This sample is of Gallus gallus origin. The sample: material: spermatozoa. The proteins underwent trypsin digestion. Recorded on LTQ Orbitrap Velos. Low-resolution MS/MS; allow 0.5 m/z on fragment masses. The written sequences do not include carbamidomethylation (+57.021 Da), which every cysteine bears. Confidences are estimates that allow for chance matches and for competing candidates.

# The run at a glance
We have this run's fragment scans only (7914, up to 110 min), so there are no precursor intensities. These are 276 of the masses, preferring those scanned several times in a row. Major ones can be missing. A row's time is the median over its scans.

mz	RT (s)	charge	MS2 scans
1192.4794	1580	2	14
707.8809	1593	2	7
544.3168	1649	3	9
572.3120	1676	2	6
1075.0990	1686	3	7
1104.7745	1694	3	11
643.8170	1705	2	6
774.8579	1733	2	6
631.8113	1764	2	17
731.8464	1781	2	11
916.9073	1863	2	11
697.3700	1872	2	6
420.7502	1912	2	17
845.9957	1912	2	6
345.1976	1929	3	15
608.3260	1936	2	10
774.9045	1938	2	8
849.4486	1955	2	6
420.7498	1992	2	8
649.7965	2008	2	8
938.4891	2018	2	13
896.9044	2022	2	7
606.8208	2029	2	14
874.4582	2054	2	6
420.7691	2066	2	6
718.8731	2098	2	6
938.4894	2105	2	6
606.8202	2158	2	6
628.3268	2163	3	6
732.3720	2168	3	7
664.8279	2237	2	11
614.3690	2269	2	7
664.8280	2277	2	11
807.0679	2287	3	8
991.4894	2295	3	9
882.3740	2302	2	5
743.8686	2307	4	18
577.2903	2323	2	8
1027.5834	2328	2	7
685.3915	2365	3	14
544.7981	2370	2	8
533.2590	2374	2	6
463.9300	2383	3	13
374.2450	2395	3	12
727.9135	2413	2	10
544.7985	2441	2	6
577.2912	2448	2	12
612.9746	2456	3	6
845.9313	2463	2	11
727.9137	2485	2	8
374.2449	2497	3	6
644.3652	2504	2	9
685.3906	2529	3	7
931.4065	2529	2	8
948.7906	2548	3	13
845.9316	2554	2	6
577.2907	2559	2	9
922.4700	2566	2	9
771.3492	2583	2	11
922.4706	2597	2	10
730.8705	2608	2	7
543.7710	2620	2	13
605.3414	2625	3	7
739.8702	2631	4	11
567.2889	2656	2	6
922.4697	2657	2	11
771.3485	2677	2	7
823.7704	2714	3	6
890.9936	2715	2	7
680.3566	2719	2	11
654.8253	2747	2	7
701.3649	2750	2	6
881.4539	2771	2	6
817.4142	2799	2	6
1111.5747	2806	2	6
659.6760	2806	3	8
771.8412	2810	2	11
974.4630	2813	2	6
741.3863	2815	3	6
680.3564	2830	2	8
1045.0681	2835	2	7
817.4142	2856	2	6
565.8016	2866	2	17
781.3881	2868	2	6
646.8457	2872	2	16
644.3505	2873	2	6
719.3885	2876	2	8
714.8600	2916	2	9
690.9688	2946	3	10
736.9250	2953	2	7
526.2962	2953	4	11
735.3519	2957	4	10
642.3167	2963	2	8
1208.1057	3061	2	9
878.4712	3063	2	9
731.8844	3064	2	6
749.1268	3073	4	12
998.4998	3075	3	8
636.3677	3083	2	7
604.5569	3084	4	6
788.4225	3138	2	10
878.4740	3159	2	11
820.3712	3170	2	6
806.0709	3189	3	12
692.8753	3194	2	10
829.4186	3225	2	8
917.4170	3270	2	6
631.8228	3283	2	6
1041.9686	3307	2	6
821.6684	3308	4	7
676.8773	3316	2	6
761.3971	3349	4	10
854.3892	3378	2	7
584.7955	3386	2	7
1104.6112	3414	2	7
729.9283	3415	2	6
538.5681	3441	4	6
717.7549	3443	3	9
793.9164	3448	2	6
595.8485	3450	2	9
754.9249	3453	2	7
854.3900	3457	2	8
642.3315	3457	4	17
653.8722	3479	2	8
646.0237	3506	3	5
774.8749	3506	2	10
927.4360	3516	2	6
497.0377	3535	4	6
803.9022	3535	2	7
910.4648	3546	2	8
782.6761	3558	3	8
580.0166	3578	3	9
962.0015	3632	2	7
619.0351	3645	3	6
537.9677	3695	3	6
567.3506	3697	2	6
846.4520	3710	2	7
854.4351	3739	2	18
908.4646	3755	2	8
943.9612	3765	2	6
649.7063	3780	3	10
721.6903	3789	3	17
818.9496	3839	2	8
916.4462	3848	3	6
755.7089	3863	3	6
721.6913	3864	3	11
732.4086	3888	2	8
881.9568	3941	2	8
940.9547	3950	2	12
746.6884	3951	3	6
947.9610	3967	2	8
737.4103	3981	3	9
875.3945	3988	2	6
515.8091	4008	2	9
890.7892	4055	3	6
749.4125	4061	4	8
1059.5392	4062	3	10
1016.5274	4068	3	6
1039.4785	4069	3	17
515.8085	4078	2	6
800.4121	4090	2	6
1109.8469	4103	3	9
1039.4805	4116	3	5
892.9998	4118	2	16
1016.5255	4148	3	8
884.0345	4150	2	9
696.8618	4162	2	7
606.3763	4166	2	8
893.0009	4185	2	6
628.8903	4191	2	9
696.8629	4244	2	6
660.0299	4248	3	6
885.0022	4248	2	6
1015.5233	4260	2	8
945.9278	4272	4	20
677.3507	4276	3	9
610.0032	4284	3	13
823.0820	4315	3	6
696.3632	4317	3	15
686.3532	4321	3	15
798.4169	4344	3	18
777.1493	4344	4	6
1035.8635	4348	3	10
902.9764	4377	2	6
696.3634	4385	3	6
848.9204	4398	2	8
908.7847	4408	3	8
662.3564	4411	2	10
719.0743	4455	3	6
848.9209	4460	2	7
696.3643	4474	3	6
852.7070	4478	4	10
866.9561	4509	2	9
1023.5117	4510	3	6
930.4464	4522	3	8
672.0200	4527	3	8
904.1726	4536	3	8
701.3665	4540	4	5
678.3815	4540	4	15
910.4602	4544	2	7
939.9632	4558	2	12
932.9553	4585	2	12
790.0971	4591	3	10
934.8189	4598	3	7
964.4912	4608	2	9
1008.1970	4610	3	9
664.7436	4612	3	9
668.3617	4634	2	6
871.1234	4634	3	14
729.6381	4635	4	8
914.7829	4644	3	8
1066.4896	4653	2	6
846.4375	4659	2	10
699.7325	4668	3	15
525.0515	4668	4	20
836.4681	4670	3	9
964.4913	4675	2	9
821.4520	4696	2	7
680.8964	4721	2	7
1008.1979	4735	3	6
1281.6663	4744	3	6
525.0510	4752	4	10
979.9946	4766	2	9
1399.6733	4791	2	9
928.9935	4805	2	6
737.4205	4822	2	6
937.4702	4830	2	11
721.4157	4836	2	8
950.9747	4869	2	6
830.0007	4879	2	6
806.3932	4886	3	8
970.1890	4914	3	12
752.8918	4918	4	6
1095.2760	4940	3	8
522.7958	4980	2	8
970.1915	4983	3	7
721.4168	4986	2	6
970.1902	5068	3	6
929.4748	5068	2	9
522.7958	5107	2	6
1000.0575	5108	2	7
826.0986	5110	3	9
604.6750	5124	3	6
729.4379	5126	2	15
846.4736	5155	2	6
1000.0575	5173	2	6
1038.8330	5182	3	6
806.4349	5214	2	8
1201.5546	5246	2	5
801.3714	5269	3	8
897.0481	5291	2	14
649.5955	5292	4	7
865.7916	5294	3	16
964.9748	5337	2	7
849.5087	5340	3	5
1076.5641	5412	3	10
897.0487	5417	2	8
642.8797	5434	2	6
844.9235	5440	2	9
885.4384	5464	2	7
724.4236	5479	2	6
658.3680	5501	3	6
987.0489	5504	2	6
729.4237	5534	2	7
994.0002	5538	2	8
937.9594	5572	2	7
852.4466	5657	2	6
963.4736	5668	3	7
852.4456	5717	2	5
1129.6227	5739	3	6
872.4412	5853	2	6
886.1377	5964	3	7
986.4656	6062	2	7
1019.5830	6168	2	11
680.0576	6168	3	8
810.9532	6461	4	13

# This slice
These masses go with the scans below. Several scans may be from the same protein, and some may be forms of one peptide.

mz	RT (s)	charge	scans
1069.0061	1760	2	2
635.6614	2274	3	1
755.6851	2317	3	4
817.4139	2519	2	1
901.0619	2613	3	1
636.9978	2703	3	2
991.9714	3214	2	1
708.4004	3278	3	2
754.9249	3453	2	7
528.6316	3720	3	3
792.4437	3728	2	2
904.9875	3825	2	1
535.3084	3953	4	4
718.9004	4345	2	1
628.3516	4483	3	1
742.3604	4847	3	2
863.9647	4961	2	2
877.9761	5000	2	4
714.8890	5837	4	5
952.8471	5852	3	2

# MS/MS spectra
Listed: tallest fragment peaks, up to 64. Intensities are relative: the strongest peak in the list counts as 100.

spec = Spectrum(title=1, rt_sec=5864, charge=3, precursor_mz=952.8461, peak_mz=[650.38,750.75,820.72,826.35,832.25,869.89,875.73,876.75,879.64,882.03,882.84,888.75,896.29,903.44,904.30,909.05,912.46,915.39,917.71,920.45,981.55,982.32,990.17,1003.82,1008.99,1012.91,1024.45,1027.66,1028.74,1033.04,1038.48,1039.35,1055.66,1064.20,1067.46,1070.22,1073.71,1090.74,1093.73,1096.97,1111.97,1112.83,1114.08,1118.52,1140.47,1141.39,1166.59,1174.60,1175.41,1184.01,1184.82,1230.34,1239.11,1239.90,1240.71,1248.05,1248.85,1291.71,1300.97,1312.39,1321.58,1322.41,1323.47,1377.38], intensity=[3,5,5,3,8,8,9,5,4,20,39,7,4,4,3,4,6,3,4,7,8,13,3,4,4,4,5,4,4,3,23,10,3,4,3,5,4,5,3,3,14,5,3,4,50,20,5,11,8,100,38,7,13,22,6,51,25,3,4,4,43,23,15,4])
Candidate: NTFQSGFLSVLYSIGSKPLQIWDKK
Estimated probability: 99%
Fragment matches:
* 1027.66 = y8+
* 888.75 = y15++
* 981.55 = y17++
* 1038.48 = y18++
* 1111.97 = y19++
* 1140.47 = y20++
* 1184.01 = y21++
* 1248.05 = y22++
* 1321.58 = y23++
* 982.32 = b9+
* 1291.71 = b23++
* 1174.60 = y21-H2O++

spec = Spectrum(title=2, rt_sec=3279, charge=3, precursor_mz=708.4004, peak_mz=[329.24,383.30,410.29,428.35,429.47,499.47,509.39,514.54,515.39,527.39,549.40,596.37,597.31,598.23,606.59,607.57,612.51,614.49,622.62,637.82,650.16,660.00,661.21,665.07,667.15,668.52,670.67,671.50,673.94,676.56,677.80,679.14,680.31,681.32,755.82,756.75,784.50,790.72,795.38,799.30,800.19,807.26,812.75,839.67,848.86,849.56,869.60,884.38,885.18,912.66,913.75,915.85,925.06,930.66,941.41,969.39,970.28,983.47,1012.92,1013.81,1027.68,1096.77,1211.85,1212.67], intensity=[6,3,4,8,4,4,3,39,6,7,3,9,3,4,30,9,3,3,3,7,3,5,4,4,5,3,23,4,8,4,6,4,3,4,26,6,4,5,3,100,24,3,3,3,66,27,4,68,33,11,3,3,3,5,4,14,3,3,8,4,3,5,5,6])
Candidate: VSGLAVSVAKPSPPQGFSPGLK
Estimated probability: 90%
Fragment matches:
* 930.66 = y9+
* 1027.68 = y10+
* 514.54 = y10++
* 1211.85 = y12+
* 606.59 = y12++
* 670.67 = y13++
* 755.82 = y15++
* 799.30 = y16++
* 848.86 = y17++
* 884.38 = y18++
* 969.39 = y20++
* 428.35 = b5+
* 527.39 = b6+
* 614.49 = b7+
* 784.50 = b9+
* 912.66 = b10+
* 1096.77 = b12+
* 410.29 = b5-H2O+
* 509.39 = b6-H2O+
* 596.37 = b7-H2O+
* 597.31 = b7-H2O+ iso1
* 913.75 = b10+ iso1

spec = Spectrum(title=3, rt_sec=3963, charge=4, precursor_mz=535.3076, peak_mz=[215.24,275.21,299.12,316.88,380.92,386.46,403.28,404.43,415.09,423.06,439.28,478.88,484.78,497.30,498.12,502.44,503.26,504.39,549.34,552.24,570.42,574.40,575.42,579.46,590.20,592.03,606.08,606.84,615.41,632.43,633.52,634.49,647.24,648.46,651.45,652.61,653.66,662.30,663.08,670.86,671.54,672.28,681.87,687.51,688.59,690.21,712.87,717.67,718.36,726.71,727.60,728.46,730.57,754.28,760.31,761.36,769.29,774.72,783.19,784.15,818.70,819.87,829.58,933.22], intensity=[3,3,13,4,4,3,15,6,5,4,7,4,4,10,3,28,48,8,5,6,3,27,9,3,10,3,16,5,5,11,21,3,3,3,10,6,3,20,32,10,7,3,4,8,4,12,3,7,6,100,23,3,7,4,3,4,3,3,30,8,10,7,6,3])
Candidate: VRNFDQLSHLLQIAVEKK
Estimated probability: 99%
Fragment matches:
* 275.21 = y2+
* 503.26 = y4+
* 574.40 = y5+
* 687.51 = y6+
* 590.20 = y10++
* 633.52 = y11++
* 690.21 = y12++
* 632.43 = b5+
* 760.31 = b6+
* 549.34 = b9++
* 606.08 = b10++
* 662.30 = b11++
* 726.71 = b12++
* 783.19 = b13++
* 818.70 = b14++
* 504.39 = y4+ iso1
* 575.42 = y5+ iso1
* 688.59 = y6+ iso1

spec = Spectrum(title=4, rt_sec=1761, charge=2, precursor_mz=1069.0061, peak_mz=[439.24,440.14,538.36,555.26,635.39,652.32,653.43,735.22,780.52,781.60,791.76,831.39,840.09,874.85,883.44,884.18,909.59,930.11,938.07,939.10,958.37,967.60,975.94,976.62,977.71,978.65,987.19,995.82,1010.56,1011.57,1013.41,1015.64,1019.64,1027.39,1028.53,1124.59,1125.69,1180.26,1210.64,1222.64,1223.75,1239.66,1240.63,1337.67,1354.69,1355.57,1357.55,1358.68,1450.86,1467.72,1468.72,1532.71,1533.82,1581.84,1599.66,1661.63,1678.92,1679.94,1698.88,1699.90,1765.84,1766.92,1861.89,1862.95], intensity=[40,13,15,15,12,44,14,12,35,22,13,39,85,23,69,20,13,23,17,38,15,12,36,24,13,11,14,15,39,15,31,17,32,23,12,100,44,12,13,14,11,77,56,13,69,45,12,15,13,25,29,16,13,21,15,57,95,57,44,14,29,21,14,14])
Candidate: VSGQSPNLDDNTEKNVYEK
Estimated probability: 99%
Fragment matches:
* 439.24 = y3+
* 538.36 = y4+
* 652.32 = y5+
* 780.52 = y6+
* 909.59 = y7+
* 1010.56 = y8+
* 1124.59 = y9+
* 1239.66 = y10+
* 1354.69 = y11+
* 1581.84 = y13+
* 1678.92 = y14+
* 840.09 = y14++
* 1765.84 = y15+
* 883.44 = y15++
* 975.94 = y17++
* 1019.64 = y18++
* 1013.41 = b10+
* 1357.55 = b13+
* 1599.66 = b15+
* 1698.88 = b16+
* 1861.89 = b17+
* 635.39 = y5-NH3+
* 1222.64 = y10-NH3+
* 1337.67 = y11-NH3+
* 1210.64 = b12-H2O+
* 1468.72 = b14-NH3+
* 1467.72 = y12+ or b14-H2O+
* 440.14 = y3+ iso1
* 653.43 = y5+ iso1
* 781.60 = y6+ iso1
* 1011.57 = y8+ iso1
* 1125.69 = y9+ iso1
* 1223.75 = y10-NH3+ iso1
* 1240.63 = y10+ iso1
* 1355.57 = y11+ iso1
* 1679.94 = y14+ iso1
* 1699.90 = b16+ iso1
* 1766.92 = y15+ iso1
* 1862.95 = b17+ iso1

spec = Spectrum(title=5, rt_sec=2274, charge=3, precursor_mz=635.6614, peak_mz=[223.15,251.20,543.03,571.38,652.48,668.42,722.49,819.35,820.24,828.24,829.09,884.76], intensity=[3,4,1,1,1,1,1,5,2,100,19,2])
Candidate: HIPGVVLSDHQASFQNR
Estimated probability: 60%
Fragment matches:
* 828.24 = y15++
* 251.20 = b2+
* 223.15 = a2+

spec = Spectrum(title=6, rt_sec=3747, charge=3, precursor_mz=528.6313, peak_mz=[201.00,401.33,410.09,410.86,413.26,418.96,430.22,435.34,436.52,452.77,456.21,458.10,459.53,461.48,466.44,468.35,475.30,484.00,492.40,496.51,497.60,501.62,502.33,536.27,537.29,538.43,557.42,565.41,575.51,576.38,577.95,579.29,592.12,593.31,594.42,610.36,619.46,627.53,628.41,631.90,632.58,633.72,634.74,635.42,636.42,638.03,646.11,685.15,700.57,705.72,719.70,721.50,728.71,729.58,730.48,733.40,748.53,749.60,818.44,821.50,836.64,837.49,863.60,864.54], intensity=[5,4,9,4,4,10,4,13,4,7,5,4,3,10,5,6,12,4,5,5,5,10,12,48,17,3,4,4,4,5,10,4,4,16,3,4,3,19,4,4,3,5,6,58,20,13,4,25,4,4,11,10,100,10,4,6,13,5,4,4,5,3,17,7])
Candidate: KSDVYKDIVTFLR
Estimated probability: 99%
Fragment matches:
* 435.34 = y3+
* 536.27 = y4+
* 635.42 = y5+
* 748.53 = y6+
* 863.60 = y7+
* 496.51 = y8++
* 577.95 = y9++
* 627.53 = y10++
* 685.15 = y11++
* 728.71 = y12++
* 430.22 = b4+
* 593.31 = b5+
* 721.50 = b6+
* 475.30 = b8++
* 818.44 = b7-H2O+
* 418.96 = b7++ or y10+++
* 436.52 = y3+ iso1
* 537.29 = y4+ iso1
* 594.42 = b5+ iso1
* 636.42 = y5+ iso1
* 749.60 = y6+ iso1
* 864.54 = y7+ iso1

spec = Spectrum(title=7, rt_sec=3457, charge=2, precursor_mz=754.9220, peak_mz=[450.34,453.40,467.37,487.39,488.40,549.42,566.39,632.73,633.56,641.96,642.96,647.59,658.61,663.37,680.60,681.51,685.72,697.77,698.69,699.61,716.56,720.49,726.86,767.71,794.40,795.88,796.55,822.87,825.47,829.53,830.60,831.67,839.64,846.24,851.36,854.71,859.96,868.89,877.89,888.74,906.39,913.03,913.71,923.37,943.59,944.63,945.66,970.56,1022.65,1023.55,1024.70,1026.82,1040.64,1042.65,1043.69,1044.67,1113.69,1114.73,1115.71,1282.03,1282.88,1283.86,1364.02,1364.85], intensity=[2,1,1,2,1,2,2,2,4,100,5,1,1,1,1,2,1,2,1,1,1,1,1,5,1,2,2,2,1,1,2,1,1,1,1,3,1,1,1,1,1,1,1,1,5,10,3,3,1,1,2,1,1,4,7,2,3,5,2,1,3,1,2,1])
Candidate: LNPAAVNNEVNLLK
Estimated probability: 90%
Fragment matches:
* 487.39 = y4+
* 943.59 = y8+
* 1042.65 = y9+
* 1113.69 = y10+
* 549.42 = b6-NH3+

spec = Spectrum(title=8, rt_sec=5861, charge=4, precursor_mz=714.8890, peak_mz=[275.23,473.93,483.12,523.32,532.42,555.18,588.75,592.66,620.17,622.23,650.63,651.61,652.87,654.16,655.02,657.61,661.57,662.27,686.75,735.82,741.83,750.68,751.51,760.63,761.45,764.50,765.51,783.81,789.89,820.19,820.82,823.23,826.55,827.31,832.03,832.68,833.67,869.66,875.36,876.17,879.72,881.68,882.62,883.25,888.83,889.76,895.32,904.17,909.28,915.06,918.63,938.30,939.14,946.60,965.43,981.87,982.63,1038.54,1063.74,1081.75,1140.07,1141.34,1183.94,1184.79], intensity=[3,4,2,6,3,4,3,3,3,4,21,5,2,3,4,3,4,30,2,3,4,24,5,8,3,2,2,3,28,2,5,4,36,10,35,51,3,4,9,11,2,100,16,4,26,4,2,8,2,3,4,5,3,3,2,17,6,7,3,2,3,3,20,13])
The same neutral mass as scan 1, at another charge and at about the same time. Shared peaks include that scan's y15++, y17++ and y21++.
Candidate: NTFQSGFLSVLYSIGSKPLQIWDKK
Estimated probability: 99%
Fragment matches:
* 275.23 = y2+
* 650.63 = y11++
* 750.68 = y13++
* 832.03 = y14++
* 888.83 = y15++
* 981.87 = y17++
* 1183.94 = y21++
* 789.89 = y21+++
* 895.32 = b8+
* 1141.34 = b21++
* 904.17 = b24+++
* 875.36 = y23-H2O+++
* 965.43 = b9-NH3+

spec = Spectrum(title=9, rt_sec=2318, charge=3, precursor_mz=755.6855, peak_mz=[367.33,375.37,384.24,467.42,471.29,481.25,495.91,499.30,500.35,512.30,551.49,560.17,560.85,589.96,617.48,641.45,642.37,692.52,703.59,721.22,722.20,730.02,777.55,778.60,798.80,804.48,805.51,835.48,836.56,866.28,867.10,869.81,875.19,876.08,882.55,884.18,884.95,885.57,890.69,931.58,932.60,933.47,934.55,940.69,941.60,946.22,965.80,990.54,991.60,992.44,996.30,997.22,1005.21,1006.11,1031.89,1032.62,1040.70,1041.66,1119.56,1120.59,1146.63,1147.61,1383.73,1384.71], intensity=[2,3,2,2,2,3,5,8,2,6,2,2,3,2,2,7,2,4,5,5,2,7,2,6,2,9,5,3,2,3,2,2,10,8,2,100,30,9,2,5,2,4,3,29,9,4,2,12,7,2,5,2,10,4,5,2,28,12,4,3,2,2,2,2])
Candidate: GKAELPNGDTYEGEYEHSLR
Estimated probability: 99%
Fragment matches:
* 375.37 = y3+
* 512.30 = y4+
* 641.45 = y5+
* 804.48 = y6+
* 933.47 = y7+
* 990.54 = y8+
* 495.91 = y8++
* 1119.56 = y9+
* 1383.73 = y11+
* 778.60 = y13++
* 835.48 = y14++
* 884.18 = y15++
* 940.69 = y16++
* 1005.21 = y17++
* 1040.70 = y18++
* 499.30 = b5+
* 384.24 = b8++
* 882.55 = b9+
* 1146.63 = b11+
* 946.22 = b17++
* 875.19 = y15-H2O++
* 931.58 = y16-H2O++
* 481.25 = b5-H2O+
* 500.35 = b5+ iso1
* 642.37 = y5+ iso1
* 805.51 = y6+ iso1
* 934.55 = y7+ iso1
* 991.60 = y8+ iso1
* 1120.59 = y9+ iso1
* 1384.71 = y11+ iso1

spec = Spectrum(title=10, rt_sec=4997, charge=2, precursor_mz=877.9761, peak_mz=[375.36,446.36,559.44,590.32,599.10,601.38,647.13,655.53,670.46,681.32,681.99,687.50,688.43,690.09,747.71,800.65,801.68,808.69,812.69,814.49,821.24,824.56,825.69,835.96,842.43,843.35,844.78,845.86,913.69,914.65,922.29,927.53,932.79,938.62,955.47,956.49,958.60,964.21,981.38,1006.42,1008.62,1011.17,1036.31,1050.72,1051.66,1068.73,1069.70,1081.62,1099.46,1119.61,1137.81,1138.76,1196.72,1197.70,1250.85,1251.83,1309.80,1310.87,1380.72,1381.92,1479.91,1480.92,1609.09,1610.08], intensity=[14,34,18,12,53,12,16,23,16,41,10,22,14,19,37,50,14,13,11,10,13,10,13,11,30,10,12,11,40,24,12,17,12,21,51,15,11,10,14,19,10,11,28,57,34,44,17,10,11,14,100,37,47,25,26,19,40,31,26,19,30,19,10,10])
Candidate: NFDQLSHLLQIAVEK
Estimated probability: 99%
Fragment matches:
* 375.36 = y3+
* 446.36 = y4+
* 559.44 = y5+
* 687.50 = y6+
* 800.65 = y7+
* 913.69 = y8+
* 1050.72 = y9+
* 1137.81 = y10+
* 1250.85 = y11+
* 690.09 = y12++
* 747.71 = y13++
* 821.24 = y14++
* 842.43 = b7+
* 955.47 = b8+
* 1068.73 = b9+
* 1196.72 = b10+
* 599.10 = b10++
* 1309.80 = b11+
* 655.53 = b11++
* 1380.72 = b12+
* 1479.91 = b13+
* 1609.09 = b14+
* 670.46 = y6-NH3+
* 601.38 = b5-NH3+
* 824.56 = b7-H2O+
* 938.62 = b8-NH3+
* 590.32 = a5+
* 814.49 = a7+
* 927.53 = a8+
* 801.68 = y7+ iso1
* 843.35 = b7+ iso1
* 914.65 = y8+ iso1
* 956.49 = b8+ iso1
* 1051.66 = y9+ iso1
* 1069.70 = b9+ iso1
* 1138.76 = y10+ iso1
* 1197.70 = b10+ iso1
* 1251.83 = y11+ iso1
* 1310.87 = b11+ iso1
* 1381.92 = b12+ iso1
* 1480.92 = b13+ iso1
* 1610.08 = b14+ iso1

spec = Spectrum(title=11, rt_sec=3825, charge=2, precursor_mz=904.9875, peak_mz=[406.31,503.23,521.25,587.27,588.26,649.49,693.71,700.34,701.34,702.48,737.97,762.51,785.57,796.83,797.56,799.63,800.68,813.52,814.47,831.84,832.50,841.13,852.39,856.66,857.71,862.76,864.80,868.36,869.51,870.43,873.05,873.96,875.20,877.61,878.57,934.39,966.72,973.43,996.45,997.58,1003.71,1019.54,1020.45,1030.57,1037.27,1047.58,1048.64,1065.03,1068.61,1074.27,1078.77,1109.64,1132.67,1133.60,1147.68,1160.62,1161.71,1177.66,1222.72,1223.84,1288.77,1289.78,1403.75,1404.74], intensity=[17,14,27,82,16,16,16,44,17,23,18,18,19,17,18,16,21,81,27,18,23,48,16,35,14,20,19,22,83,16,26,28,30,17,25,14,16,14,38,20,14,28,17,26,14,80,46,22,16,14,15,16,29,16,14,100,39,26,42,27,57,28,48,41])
Candidate: SERVDLIAYLKDATSK
Estimated probability: 99%
Fragment matches:
* 406.31 = y4+
* 521.25 = y5+
* 649.49 = y6+
* 762.51 = y7+
* 996.45 = y9+
* 1109.64 = y10+
* 1222.72 = y11+
* 587.27 = b5+
* 700.34 = b6+
* 813.52 = b7+
* 1047.58 = b9+
* 1160.62 = b10+
* 1288.77 = b11+
* 1403.75 = b12+
* 702.48 = b12++
* 503.23 = y5-H2O+
* 1030.57 = b9-NH3+
* 1019.54 = a9+
* 1132.67 = a10+
* 588.26 = b5+ iso1
* 701.34 = b6+ iso1
* 814.47 = b7+ iso1
* 997.58 = y9+ iso1
* 1048.64 = b9+ iso1
* 1161.71 = b10+ iso1
* 1223.84 = y11+ iso1
* 1289.78 = b11+ iso1
* 1404.74 = b12+ iso1

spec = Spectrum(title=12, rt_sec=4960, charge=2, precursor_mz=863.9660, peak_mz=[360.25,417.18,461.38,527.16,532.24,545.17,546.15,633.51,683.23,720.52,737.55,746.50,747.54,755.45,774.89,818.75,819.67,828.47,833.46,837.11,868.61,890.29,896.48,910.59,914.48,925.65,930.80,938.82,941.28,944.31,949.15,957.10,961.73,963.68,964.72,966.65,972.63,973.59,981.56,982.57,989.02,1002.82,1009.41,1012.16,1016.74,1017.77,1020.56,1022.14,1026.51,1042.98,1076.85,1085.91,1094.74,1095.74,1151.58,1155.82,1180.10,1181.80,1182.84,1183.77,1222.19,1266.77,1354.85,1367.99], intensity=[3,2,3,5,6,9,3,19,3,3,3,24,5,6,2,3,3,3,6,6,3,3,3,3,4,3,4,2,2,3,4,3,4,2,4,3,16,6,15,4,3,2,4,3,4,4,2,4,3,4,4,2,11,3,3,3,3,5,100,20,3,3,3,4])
Candidate: DEDGQPLLLLTASNLK
Estimated probability: 99%
Fragment matches:
* 461.38 = y4+
* 532.24 = y5+
* 633.51 = y6+
* 746.50 = y7+
* 972.63 = y9+
* 1085.91 = y10+
* 1182.84 = y11+
* 1367.99 = y13+
* 360.25 = b3+
* 417.18 = b4+
* 545.17 = b5+
* 755.45 = b7+
* 868.61 = b8+
* 981.56 = b9+
* 1094.74 = b10+
* 1266.77 = b12+
* 527.16 = b5-H2O+
* 963.68 = b9-H2O+
* 546.15 = b5+ iso1
* 747.54 = y7+ iso1
* 973.59 = y9+ iso1
* 982.57 = b9+ iso1
* 1095.74 = b10+ iso1
* 1183.77 = y11+ iso1

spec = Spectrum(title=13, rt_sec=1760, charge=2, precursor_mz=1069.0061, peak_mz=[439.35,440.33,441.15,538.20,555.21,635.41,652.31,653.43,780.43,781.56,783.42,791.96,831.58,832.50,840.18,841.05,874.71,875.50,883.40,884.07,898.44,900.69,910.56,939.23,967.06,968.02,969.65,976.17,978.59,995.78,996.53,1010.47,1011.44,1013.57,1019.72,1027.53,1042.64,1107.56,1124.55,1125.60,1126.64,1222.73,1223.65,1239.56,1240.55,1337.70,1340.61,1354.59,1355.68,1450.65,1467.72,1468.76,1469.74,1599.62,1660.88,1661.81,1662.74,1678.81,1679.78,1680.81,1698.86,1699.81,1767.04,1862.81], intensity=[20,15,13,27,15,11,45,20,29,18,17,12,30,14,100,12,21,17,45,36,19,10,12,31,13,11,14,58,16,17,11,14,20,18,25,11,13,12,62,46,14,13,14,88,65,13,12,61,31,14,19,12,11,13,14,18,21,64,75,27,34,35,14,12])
The same precursor as scan 4 and at about the same time. The peaks in common include that scan's y9+, y10+, y11+, y14+, y14++, y15++, y17++ and y18++.
Candidate: VSGQSPNLDDNTEKNVYEK
Estimated probability: 99%
Fragment matches:
* 439.35 = y3+
* 652.31 = y5+
* 780.43 = y6+
* 1010.47 = y8+
* 1124.55 = y9+
* 1239.56 = y10+
* 1354.59 = y11+
* 1467.72 = y12+
* 1678.81 = y14+
* 840.18 = y14++
* 883.40 = y15++
* 976.17 = y17++
* 1019.72 = y18++
* 783.42 = b8+
* 898.44 = b9+
* 1013.57 = b10+
* 1599.62 = b15+
* 1698.86 = b16+
* 1107.56 = y9-NH3+
* 1450.65 = y12-NH3+
* 1661.81 = y14-NH3+
* 967.06 = y17-H2O++
* 1340.61 = b13-NH3+
* 538.20 = y4+ or b6-H2O+
* 653.43 = y5+ iso1
* 781.56 = y6+ iso1
* 1125.60 = y9+ iso1
* 1240.55 = y10+ iso1
* 1355.68 = y11+ iso1
* 1468.76 = y12+ iso1
* 1662.74 = y14-NH3+ iso1
* 1679.78 = y14+ iso1
* 1699.81 = b16+ iso1

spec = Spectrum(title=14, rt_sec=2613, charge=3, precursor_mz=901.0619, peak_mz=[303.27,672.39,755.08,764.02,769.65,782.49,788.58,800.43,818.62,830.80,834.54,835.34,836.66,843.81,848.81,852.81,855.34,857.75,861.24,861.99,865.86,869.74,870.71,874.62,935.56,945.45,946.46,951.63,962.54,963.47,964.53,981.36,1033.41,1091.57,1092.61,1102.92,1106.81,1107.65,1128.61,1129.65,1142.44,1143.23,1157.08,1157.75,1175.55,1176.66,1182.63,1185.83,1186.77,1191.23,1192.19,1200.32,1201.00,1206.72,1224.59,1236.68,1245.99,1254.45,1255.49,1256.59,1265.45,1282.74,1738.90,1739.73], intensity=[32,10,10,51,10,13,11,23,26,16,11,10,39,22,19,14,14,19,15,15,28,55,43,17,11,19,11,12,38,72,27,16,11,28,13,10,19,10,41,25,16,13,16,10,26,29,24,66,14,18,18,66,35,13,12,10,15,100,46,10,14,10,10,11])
Candidate: HGHGTFYYPDGSKYEGSWVDDQR
Estimated probability: 99%
Fragment matches:
* 303.27 = y2+
* 962.54 = y8+
* 1091.57 = y9+
* 764.02 = y13++
* 1738.90 = y15+
* 951.63 = y16++
* 1033.41 = y17++
* 1106.81 = y18++
* 1157.08 = y19++
* 1185.83 = y20++
* 836.66 = y21+++
* 1282.74 = y22++
* 800.43 = b7+
* 963.47 = b8+
* 1175.55 = b10+
* 1142.44 = b20++
* 1200.32 = b21++
* 1236.68 = y10-H2O+
* 755.08 = y13-H2O++
* 1176.66 = y20-H2O++
* 782.49 = b7-H2O+
* 1191.23 = b21-H2O++
* 945.45 = b8-H2O+ or y8-NH3+
* 1254.45 = y21++ or y10+
* 964.53 = b8+ iso1
* 1092.61 = y9+ iso1

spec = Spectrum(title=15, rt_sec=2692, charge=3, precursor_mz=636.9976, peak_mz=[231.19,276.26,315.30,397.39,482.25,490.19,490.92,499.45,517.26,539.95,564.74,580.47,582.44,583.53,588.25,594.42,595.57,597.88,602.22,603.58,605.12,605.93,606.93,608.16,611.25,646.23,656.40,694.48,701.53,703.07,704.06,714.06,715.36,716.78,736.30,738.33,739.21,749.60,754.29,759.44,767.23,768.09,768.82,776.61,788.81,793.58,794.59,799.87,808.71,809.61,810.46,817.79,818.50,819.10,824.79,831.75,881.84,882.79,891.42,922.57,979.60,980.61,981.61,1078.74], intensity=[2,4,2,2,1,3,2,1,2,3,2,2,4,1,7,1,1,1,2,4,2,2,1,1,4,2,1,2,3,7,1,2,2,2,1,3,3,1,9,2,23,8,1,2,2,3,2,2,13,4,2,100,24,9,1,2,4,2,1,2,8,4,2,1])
Candidate: FKTGAYYVGEYLQNKK
Estimated probability: 99%
Fragment matches:
* 517.26 = y4+
* 793.58 = y6+
* 397.39 = y6++
* 979.60 = y8+
* 490.19 = y8++
* 539.95 = y9++
* 703.07 = y11++
* 738.33 = y12++
* 767.23 = y13++
* 276.26 = b2+
* 808.71 = y14-H2O++
* 817.79 = y14++ or b14++
* 794.59 = y6+ iso1
* 980.61 = y8+ iso1

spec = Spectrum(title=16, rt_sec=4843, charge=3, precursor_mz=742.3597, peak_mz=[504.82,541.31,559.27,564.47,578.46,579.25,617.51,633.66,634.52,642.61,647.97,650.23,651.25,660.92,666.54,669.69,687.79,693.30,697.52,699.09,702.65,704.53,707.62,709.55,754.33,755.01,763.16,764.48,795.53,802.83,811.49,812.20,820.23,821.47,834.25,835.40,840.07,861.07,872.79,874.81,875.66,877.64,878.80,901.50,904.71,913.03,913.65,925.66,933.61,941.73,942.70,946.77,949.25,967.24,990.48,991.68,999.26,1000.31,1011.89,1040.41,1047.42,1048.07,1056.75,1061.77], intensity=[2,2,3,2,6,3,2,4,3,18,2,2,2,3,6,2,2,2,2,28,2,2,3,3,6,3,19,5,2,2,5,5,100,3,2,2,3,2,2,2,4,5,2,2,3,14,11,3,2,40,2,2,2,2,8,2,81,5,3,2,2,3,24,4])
Candidate: LDDGWNQIQFNLSDFTRR
Estimated probability: 99%
Fragment matches:
* 642.61 = y10++
* 699.09 = y11++
* 763.16 = y12++
* 820.23 = y13++
* 913.03 = y14++
* 941.73 = y15++
* 999.26 = y16++
* 1056.75 = y17++

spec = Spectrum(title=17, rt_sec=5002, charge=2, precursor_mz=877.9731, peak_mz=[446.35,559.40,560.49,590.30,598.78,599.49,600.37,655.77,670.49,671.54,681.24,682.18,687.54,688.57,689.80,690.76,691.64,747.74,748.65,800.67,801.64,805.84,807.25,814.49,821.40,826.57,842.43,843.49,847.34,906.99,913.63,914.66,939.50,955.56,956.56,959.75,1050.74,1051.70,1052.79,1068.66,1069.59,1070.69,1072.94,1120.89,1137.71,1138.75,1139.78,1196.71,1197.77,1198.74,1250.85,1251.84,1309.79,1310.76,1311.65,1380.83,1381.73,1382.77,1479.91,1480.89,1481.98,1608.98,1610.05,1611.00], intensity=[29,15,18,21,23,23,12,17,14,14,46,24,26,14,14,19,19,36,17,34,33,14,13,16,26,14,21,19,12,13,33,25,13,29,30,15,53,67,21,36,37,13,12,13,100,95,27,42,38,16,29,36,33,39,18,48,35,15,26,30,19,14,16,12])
The same precursor as scan 10 and at about the same time. The peaks in common include scan 10's y5+, y6+, y7+, y8+, y9+, y10+, y11+ and y13++.
Candidate: NFDQLSHLLQIAVEK
Estimated probability: 99%
Fragment matches:
* 446.35 = y4+
* 559.40 = y5+
* 687.54 = y6+
* 800.67 = y7+
* 913.63 = y8+
* 1050.74 = y9+
* 1137.71 = y10+
* 1250.85 = y11+
* 747.74 = y13++
* 842.43 = b7+
* 955.56 = b8+
* 1068.66 = b9+
* 1196.71 = b10+
* 1309.79 = b11+
* 1380.83 = b12+
* 1479.91 = b13+
* 1608.98 = b14+
* 670.49 = y6-NH3+
* 590.30 = a5+
* 814.49 = a7+
* 688.57 = y6+ iso1
* 914.66 = y8+ iso1
* 1197.77 = b10+ iso1
* 1381.73 = b12+ iso1
* 1610.05 = b14+ iso1

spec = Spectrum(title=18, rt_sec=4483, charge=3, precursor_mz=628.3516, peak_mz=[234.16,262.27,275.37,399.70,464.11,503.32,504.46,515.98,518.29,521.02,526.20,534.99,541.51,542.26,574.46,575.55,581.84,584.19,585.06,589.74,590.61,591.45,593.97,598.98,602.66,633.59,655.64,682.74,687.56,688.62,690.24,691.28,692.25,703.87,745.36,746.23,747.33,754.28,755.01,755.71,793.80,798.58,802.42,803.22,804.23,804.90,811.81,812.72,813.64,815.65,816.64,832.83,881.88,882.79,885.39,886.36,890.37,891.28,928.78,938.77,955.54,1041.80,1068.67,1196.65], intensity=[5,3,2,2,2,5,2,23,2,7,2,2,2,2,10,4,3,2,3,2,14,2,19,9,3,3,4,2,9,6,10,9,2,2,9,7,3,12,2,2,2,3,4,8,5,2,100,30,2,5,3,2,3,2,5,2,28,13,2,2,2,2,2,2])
Relative to scan 10, the neutral mass is about 128.10 Da heavier. Recurring here: that scan's b8+, b9+, b10+, b10++ and b11++. Shifted by that mass, divided by the ion's charge: scan 10's y4+ to 574.46 (y5+ here), y5+ to 687.56 (y6+ here), y6+ to 815.65 (y7+ here), y8+ to 1041.80 (y9+ here), y12++ to 754.28 (y13++ here).
Candidate: NFDQLSHLLQIAVEKK
Estimated probability: 99%
Fragment matches:
* 275.37 = y2+
* 574.46 = y5+
* 687.56 = y6+
* 815.65 = y7+
* 1041.80 = y9+
* 633.59 = y11++
* 690.24 = y12++
* 754.28 = y13++
* 811.81 = y14++
* 262.27 = b2+
* 955.54 = b8+
* 1068.67 = b9+
* 1196.65 = b10+
* 598.98 = b10++
* 655.64 = b11++
* 798.58 = y7-NH3+
* 234.16 = a2+
* 745.36 = y13-H2O++ or y13-NH3++
* 575.55 = y5+ iso1
* 688.62 = y6+ iso1
* 816.64 = y7+ iso1

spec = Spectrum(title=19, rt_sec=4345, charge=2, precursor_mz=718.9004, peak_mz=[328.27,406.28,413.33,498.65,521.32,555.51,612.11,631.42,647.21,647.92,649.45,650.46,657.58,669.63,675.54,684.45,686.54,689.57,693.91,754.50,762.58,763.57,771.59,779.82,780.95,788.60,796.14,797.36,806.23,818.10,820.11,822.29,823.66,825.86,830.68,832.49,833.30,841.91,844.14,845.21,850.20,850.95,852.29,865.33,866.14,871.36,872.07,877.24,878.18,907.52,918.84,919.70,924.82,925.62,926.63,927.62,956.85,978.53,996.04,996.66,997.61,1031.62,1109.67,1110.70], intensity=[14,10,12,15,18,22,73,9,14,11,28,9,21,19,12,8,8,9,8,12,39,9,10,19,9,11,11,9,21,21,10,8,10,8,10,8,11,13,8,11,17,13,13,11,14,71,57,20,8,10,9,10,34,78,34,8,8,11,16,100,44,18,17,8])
Against scan 11, this peptide measures about 372.17 Da lighter. Recurring here: that scan's y4+, y5+, y6+, y7+, y9+ and y10+. Shifted by that mass: that scan's b6+ to 328.27 (b3+ here), b9+ to 675.54 (b6+ here), b10+ to 788.60 (b7+ here), b12+ to 1031.62 (b9+ here).
Candidate: VDLIAYLKDATSK
Estimated probability: 99%
Fragment matches:
* 406.28 = y4+
* 521.32 = y5+
* 649.45 = y6+
* 762.58 = y7+
* 925.62 = y8+
* 996.66 = y9+
* 1109.67 = y10+
* 555.51 = y10++
* 612.11 = y11++
* 669.63 = y12++
* 328.27 = b3+
* 675.54 = b6+
* 788.60 = b7+
* 1031.62 = b9+
* 631.42 = y6-H2O+
* 907.52 = y8-H2O+
* 413.33 = a4+
* 650.46 = y6+ iso1
* 763.57 = y7+ iso1
* 926.63 = y8+ iso1
* 997.61 = y9+ iso1
* 1110.70 = y10+ iso1

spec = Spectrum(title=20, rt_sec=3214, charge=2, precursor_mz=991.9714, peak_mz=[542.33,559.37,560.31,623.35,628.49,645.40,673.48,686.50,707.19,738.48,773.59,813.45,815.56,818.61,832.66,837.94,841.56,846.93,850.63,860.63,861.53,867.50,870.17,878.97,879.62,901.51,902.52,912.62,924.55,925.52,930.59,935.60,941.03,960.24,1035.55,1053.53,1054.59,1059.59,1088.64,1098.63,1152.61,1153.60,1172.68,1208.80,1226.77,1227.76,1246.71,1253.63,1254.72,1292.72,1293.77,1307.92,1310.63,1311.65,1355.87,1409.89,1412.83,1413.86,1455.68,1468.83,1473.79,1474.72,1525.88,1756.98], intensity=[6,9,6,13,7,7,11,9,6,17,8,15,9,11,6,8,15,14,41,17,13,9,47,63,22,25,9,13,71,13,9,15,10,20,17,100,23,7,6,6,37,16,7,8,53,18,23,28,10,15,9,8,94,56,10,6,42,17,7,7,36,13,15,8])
Candidate: ILGPEYGTVEGEDTSM(+15.99)LR
Estimated probability: 99%
Fragment matches:
* 623.35 = y5+
* 738.48 = y6+
* 867.50 = y7+
* 924.55 = y8+
* 1053.53 = y9+
* 1152.61 = y10+
* 1253.63 = y11+
* 1310.63 = y12+
* 1473.79 = y13+
* 850.63 = y15++
* 1756.98 = y16+
* 878.97 = y16++
* 935.60 = y17++
* 673.48 = b6+
* 930.59 = b9+
* 1059.59 = b10+
* 1035.55 = y9-H2O+
* 1292.72 = y12-H2O+
* 1455.68 = y13-H2O+
* 841.56 = y15-H2O++
* 870.17 = y16-H2O++
* 813.45 = b8-H2O+
* 912.62 = b9-H2O+
* 1098.63 = b11-H2O+
* 645.40 = a6+
* 1088.64 = a11+
* 925.52 = y8+ iso1
* 1054.59 = y9+ iso1
* 1153.60 = y10+ iso1
* 1254.72 = y11+ iso1
* 1293.77 = y12-H2O+ iso1
* 1311.65 = y12+ iso1
* 1474.72 = y13+ iso1

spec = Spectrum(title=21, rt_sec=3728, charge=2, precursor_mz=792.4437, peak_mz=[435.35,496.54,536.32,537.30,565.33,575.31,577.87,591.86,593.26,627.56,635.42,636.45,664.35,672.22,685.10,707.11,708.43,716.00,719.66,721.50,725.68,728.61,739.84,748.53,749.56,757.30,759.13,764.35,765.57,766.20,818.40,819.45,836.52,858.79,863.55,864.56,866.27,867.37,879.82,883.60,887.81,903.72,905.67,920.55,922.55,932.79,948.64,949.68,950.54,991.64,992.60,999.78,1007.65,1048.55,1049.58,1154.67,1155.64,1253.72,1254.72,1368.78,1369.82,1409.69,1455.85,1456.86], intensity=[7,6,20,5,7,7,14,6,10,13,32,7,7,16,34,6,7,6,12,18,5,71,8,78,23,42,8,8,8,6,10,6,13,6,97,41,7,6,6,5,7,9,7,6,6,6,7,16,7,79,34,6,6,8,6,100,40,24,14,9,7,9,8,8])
The same neutral mass as scan 6, in a different charge state and at about the same time. Shared peaks include scan 6's y5+, y6+, y7+, y8++, y9++, y10++, y11++ and y12++.
Candidate: KSDVYKDIVTFLR
Estimated probability: 99%
Fragment matches:
* 435.35 = y3+
* 536.32 = y4+
* 635.42 = y5+
* 748.53 = y6+
* 863.55 = y7+
* 991.64 = y8+
* 496.54 = y8++
* 1154.67 = y9+
* 577.87 = y9++
* 1253.72 = y10+
* 627.56 = y10++
* 1368.78 = y11+
* 685.10 = y11++
* 1455.85 = y12+
* 728.61 = y12++
* 593.26 = b5+
* 721.50 = b6+
* 836.52 = b7+
* 949.68 = b8+
* 1048.55 = b9+
* 1409.69 = b12+
* 719.66 = y12-H2O++
* 575.31 = b5-H2O+
* 818.40 = b7-H2O+
* 565.33 = a5+
* 537.30 = y4+ iso1
* 636.45 = y5+ iso1
* 749.56 = y6+ iso1
* 864.56 = y7+ iso1
* 950.54 = b8+ iso1
* 992.60 = y8+ iso1
* 1049.58 = b9+ iso1
* 1155.64 = y9+ iso1
* 1254.72 = y10+ iso1
* 1369.82 = y11+ iso1
* 1456.86 = y12+ iso1

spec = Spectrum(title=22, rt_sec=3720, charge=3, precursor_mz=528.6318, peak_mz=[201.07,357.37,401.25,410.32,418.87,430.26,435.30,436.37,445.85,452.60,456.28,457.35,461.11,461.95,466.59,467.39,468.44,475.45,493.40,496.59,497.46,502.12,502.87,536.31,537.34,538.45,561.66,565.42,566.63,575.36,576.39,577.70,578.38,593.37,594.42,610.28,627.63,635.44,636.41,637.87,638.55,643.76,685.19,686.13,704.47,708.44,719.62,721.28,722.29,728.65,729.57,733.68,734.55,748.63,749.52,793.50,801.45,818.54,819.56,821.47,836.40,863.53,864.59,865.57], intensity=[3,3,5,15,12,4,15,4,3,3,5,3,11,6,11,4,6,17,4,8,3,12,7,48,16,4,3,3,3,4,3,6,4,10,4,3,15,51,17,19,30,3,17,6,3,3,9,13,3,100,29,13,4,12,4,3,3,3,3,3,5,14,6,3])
Same neutral mass as scan 21, in a different charge state and at about the same time. Recurring here: that scan's y3+, y4+, y5+, y6+, y7+, y10++, y11++ and y12++.
Candidate: KSDVYKDIVTFLR
Estimated probability: 99%
Fragment matches:
* 435.30 = y3+
* 536.31 = y4+
* 635.44 = y5+
* 748.63 = y6+
* 863.53 = y7+
* 627.63 = y10++
* 685.19 = y11++
* 728.65 = y12++
* 430.26 = b4+
* 593.37 = b5+
* 721.28 = b6+
* 836.40 = b7+
* 475.45 = b8++
* 719.62 = y12-H2O++
* 418.87 = b7++ or y10+++
* 436.37 = y3+ iso1
* 537.34 = y4+ iso1
* 594.42 = b5+ iso1
* 636.41 = y5+ iso1
* 722.29 = b6+ iso1
* 749.52 = y6+ iso1
* 864.59 = y7+ iso1

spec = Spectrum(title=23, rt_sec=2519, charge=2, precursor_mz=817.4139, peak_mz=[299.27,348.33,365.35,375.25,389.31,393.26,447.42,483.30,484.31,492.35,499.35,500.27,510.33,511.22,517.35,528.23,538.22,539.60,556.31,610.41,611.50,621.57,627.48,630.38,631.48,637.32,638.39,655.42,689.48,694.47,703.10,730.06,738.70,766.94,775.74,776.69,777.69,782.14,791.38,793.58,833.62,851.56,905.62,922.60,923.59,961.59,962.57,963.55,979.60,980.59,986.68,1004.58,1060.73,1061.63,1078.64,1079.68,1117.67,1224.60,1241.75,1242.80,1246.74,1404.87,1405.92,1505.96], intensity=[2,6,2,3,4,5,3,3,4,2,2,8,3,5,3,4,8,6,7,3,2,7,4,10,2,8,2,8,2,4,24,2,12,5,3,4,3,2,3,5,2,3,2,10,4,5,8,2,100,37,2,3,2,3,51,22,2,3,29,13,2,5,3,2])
Relative to scan 15, this peptide measures about 275.16 Da lighter. Recurring here: scan 15's y4+, y6+, y8+, y11++, y12++ and y13++.
Candidate: TGAYYVGEYLQNKK
Estimated probability: 99%
Fragment matches:
* 389.31 = y3+
* 517.35 = y4+
* 630.38 = y5+
* 793.58 = y6+
* 922.60 = y7+
* 979.60 = y8+
* 1078.64 = y9+
* 1241.75 = y10+
* 621.57 = y10++
* 1404.87 = y11+
* 703.10 = y11++
* 738.70 = y12++
* 766.94 = y13++
* 393.26 = b4+
* 556.31 = b5+
* 655.42 = b6+
* 1004.58 = b9+
* 1117.67 = b10+
* 499.35 = y4-H2O+
* 500.27 = y4-NH3+
* 905.62 = y7-NH3+
* 961.59 = y8-H2O+
* 962.57 = y8-NH3+
* 1060.73 = y9-H2O+
* 1061.63 = y9-NH3+
* 375.25 = b4-H2O+
* 538.22 = b5-H2O+
* 637.32 = b6-H2O+
* 365.35 = a4+
* 528.23 = a5+
* 627.48 = a6+
* 631.48 = y5+ iso1
* 923.59 = y7+ iso1
* 963.55 = y8-NH3+ iso1
* 980.59 = y8+ iso1
* 1079.68 = y9+ iso1
* 1242.80 = y10+ iso1
* 1405.92 = y11+ iso1

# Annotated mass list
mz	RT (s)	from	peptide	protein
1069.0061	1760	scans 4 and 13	VSGQSPNLDDNTEKNVYEK	ARMC4
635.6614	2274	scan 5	HIPGVVLSDHQASFQNR (uncertain)	NCSTN, if the peptide is right
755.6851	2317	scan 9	GKAELPNGDTYEGEYEHSLR	RSPH1
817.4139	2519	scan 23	TGAYYVGEYLQNKK	RSPH1
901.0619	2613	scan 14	HGHGTFYYPDGSKYEGSWVDDQR	RSPH1
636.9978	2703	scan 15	FKTGAYYVGEYLQNKK	RSPH1
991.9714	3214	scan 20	ILGPEYGTVEGEDTSM(+15.99)LR	ARMC4
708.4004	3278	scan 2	VSGLAVSVAKPSPPQGFSPGLK	NCSTN
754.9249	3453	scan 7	LNPAAVNNEVNLLK	ARMC4
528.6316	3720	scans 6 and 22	KSDVYKDIVTFLR	ARMC4
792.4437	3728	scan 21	KSDVYKDIVTFLR	ARMC4
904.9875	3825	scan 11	SERVDLIAYLKDATSK	CYC
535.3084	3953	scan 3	VRNFDQLSHLLQIAVEKK	ARMC4
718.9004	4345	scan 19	VDLIAYLKDATSK	CYC
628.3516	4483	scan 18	NFDQLSHLLQIAVEKK	ARMC4
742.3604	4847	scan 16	LDDGWNQIQFNLSDFTRR	CFAP20
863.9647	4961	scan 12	DEDGQPLLLLTASNLK	ARMC4
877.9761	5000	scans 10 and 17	NFDQLSHLLQIAVEK	ARMC4
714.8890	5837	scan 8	NTFQSGFLSVLYSIGSKPLQIWDKK	CFAP20
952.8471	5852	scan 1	NTFQSGFLSVLYSIGSKPLQIWDKK	CFAP20

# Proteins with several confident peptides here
- Scans 1, 8 and 16: 2 peptides of Cilia- and flagella-associated protein 20 (CFAP20, Q5ZHP3). These scans cover residues 4-28 and 125-142 of its 193 residues.
- Scans 3, 4, 6, 7, 10, 12, 13, 17, 18, 20, 21 and 22: 8 peptides of Outer dynein arm docking complex subunit 2 (ARMC4, A0A8V0XG65). These scans cover residues 128-161, 179-196, 240-253, 331-343 and 379-397 of its 1096 residues.
- Scans 9, 14, 15 and 23: 4 peptides of Radial spoke head 1 homolog (RSPH1, A0A8V0Y3Q6). These scans cover residues 42-61 and 69-107 of its 346 residues.
- Scans 11 and 19: 2 peptides of Cytochrome c (CYC, P67881). These scans cover residues 90-105 of its 105 residues.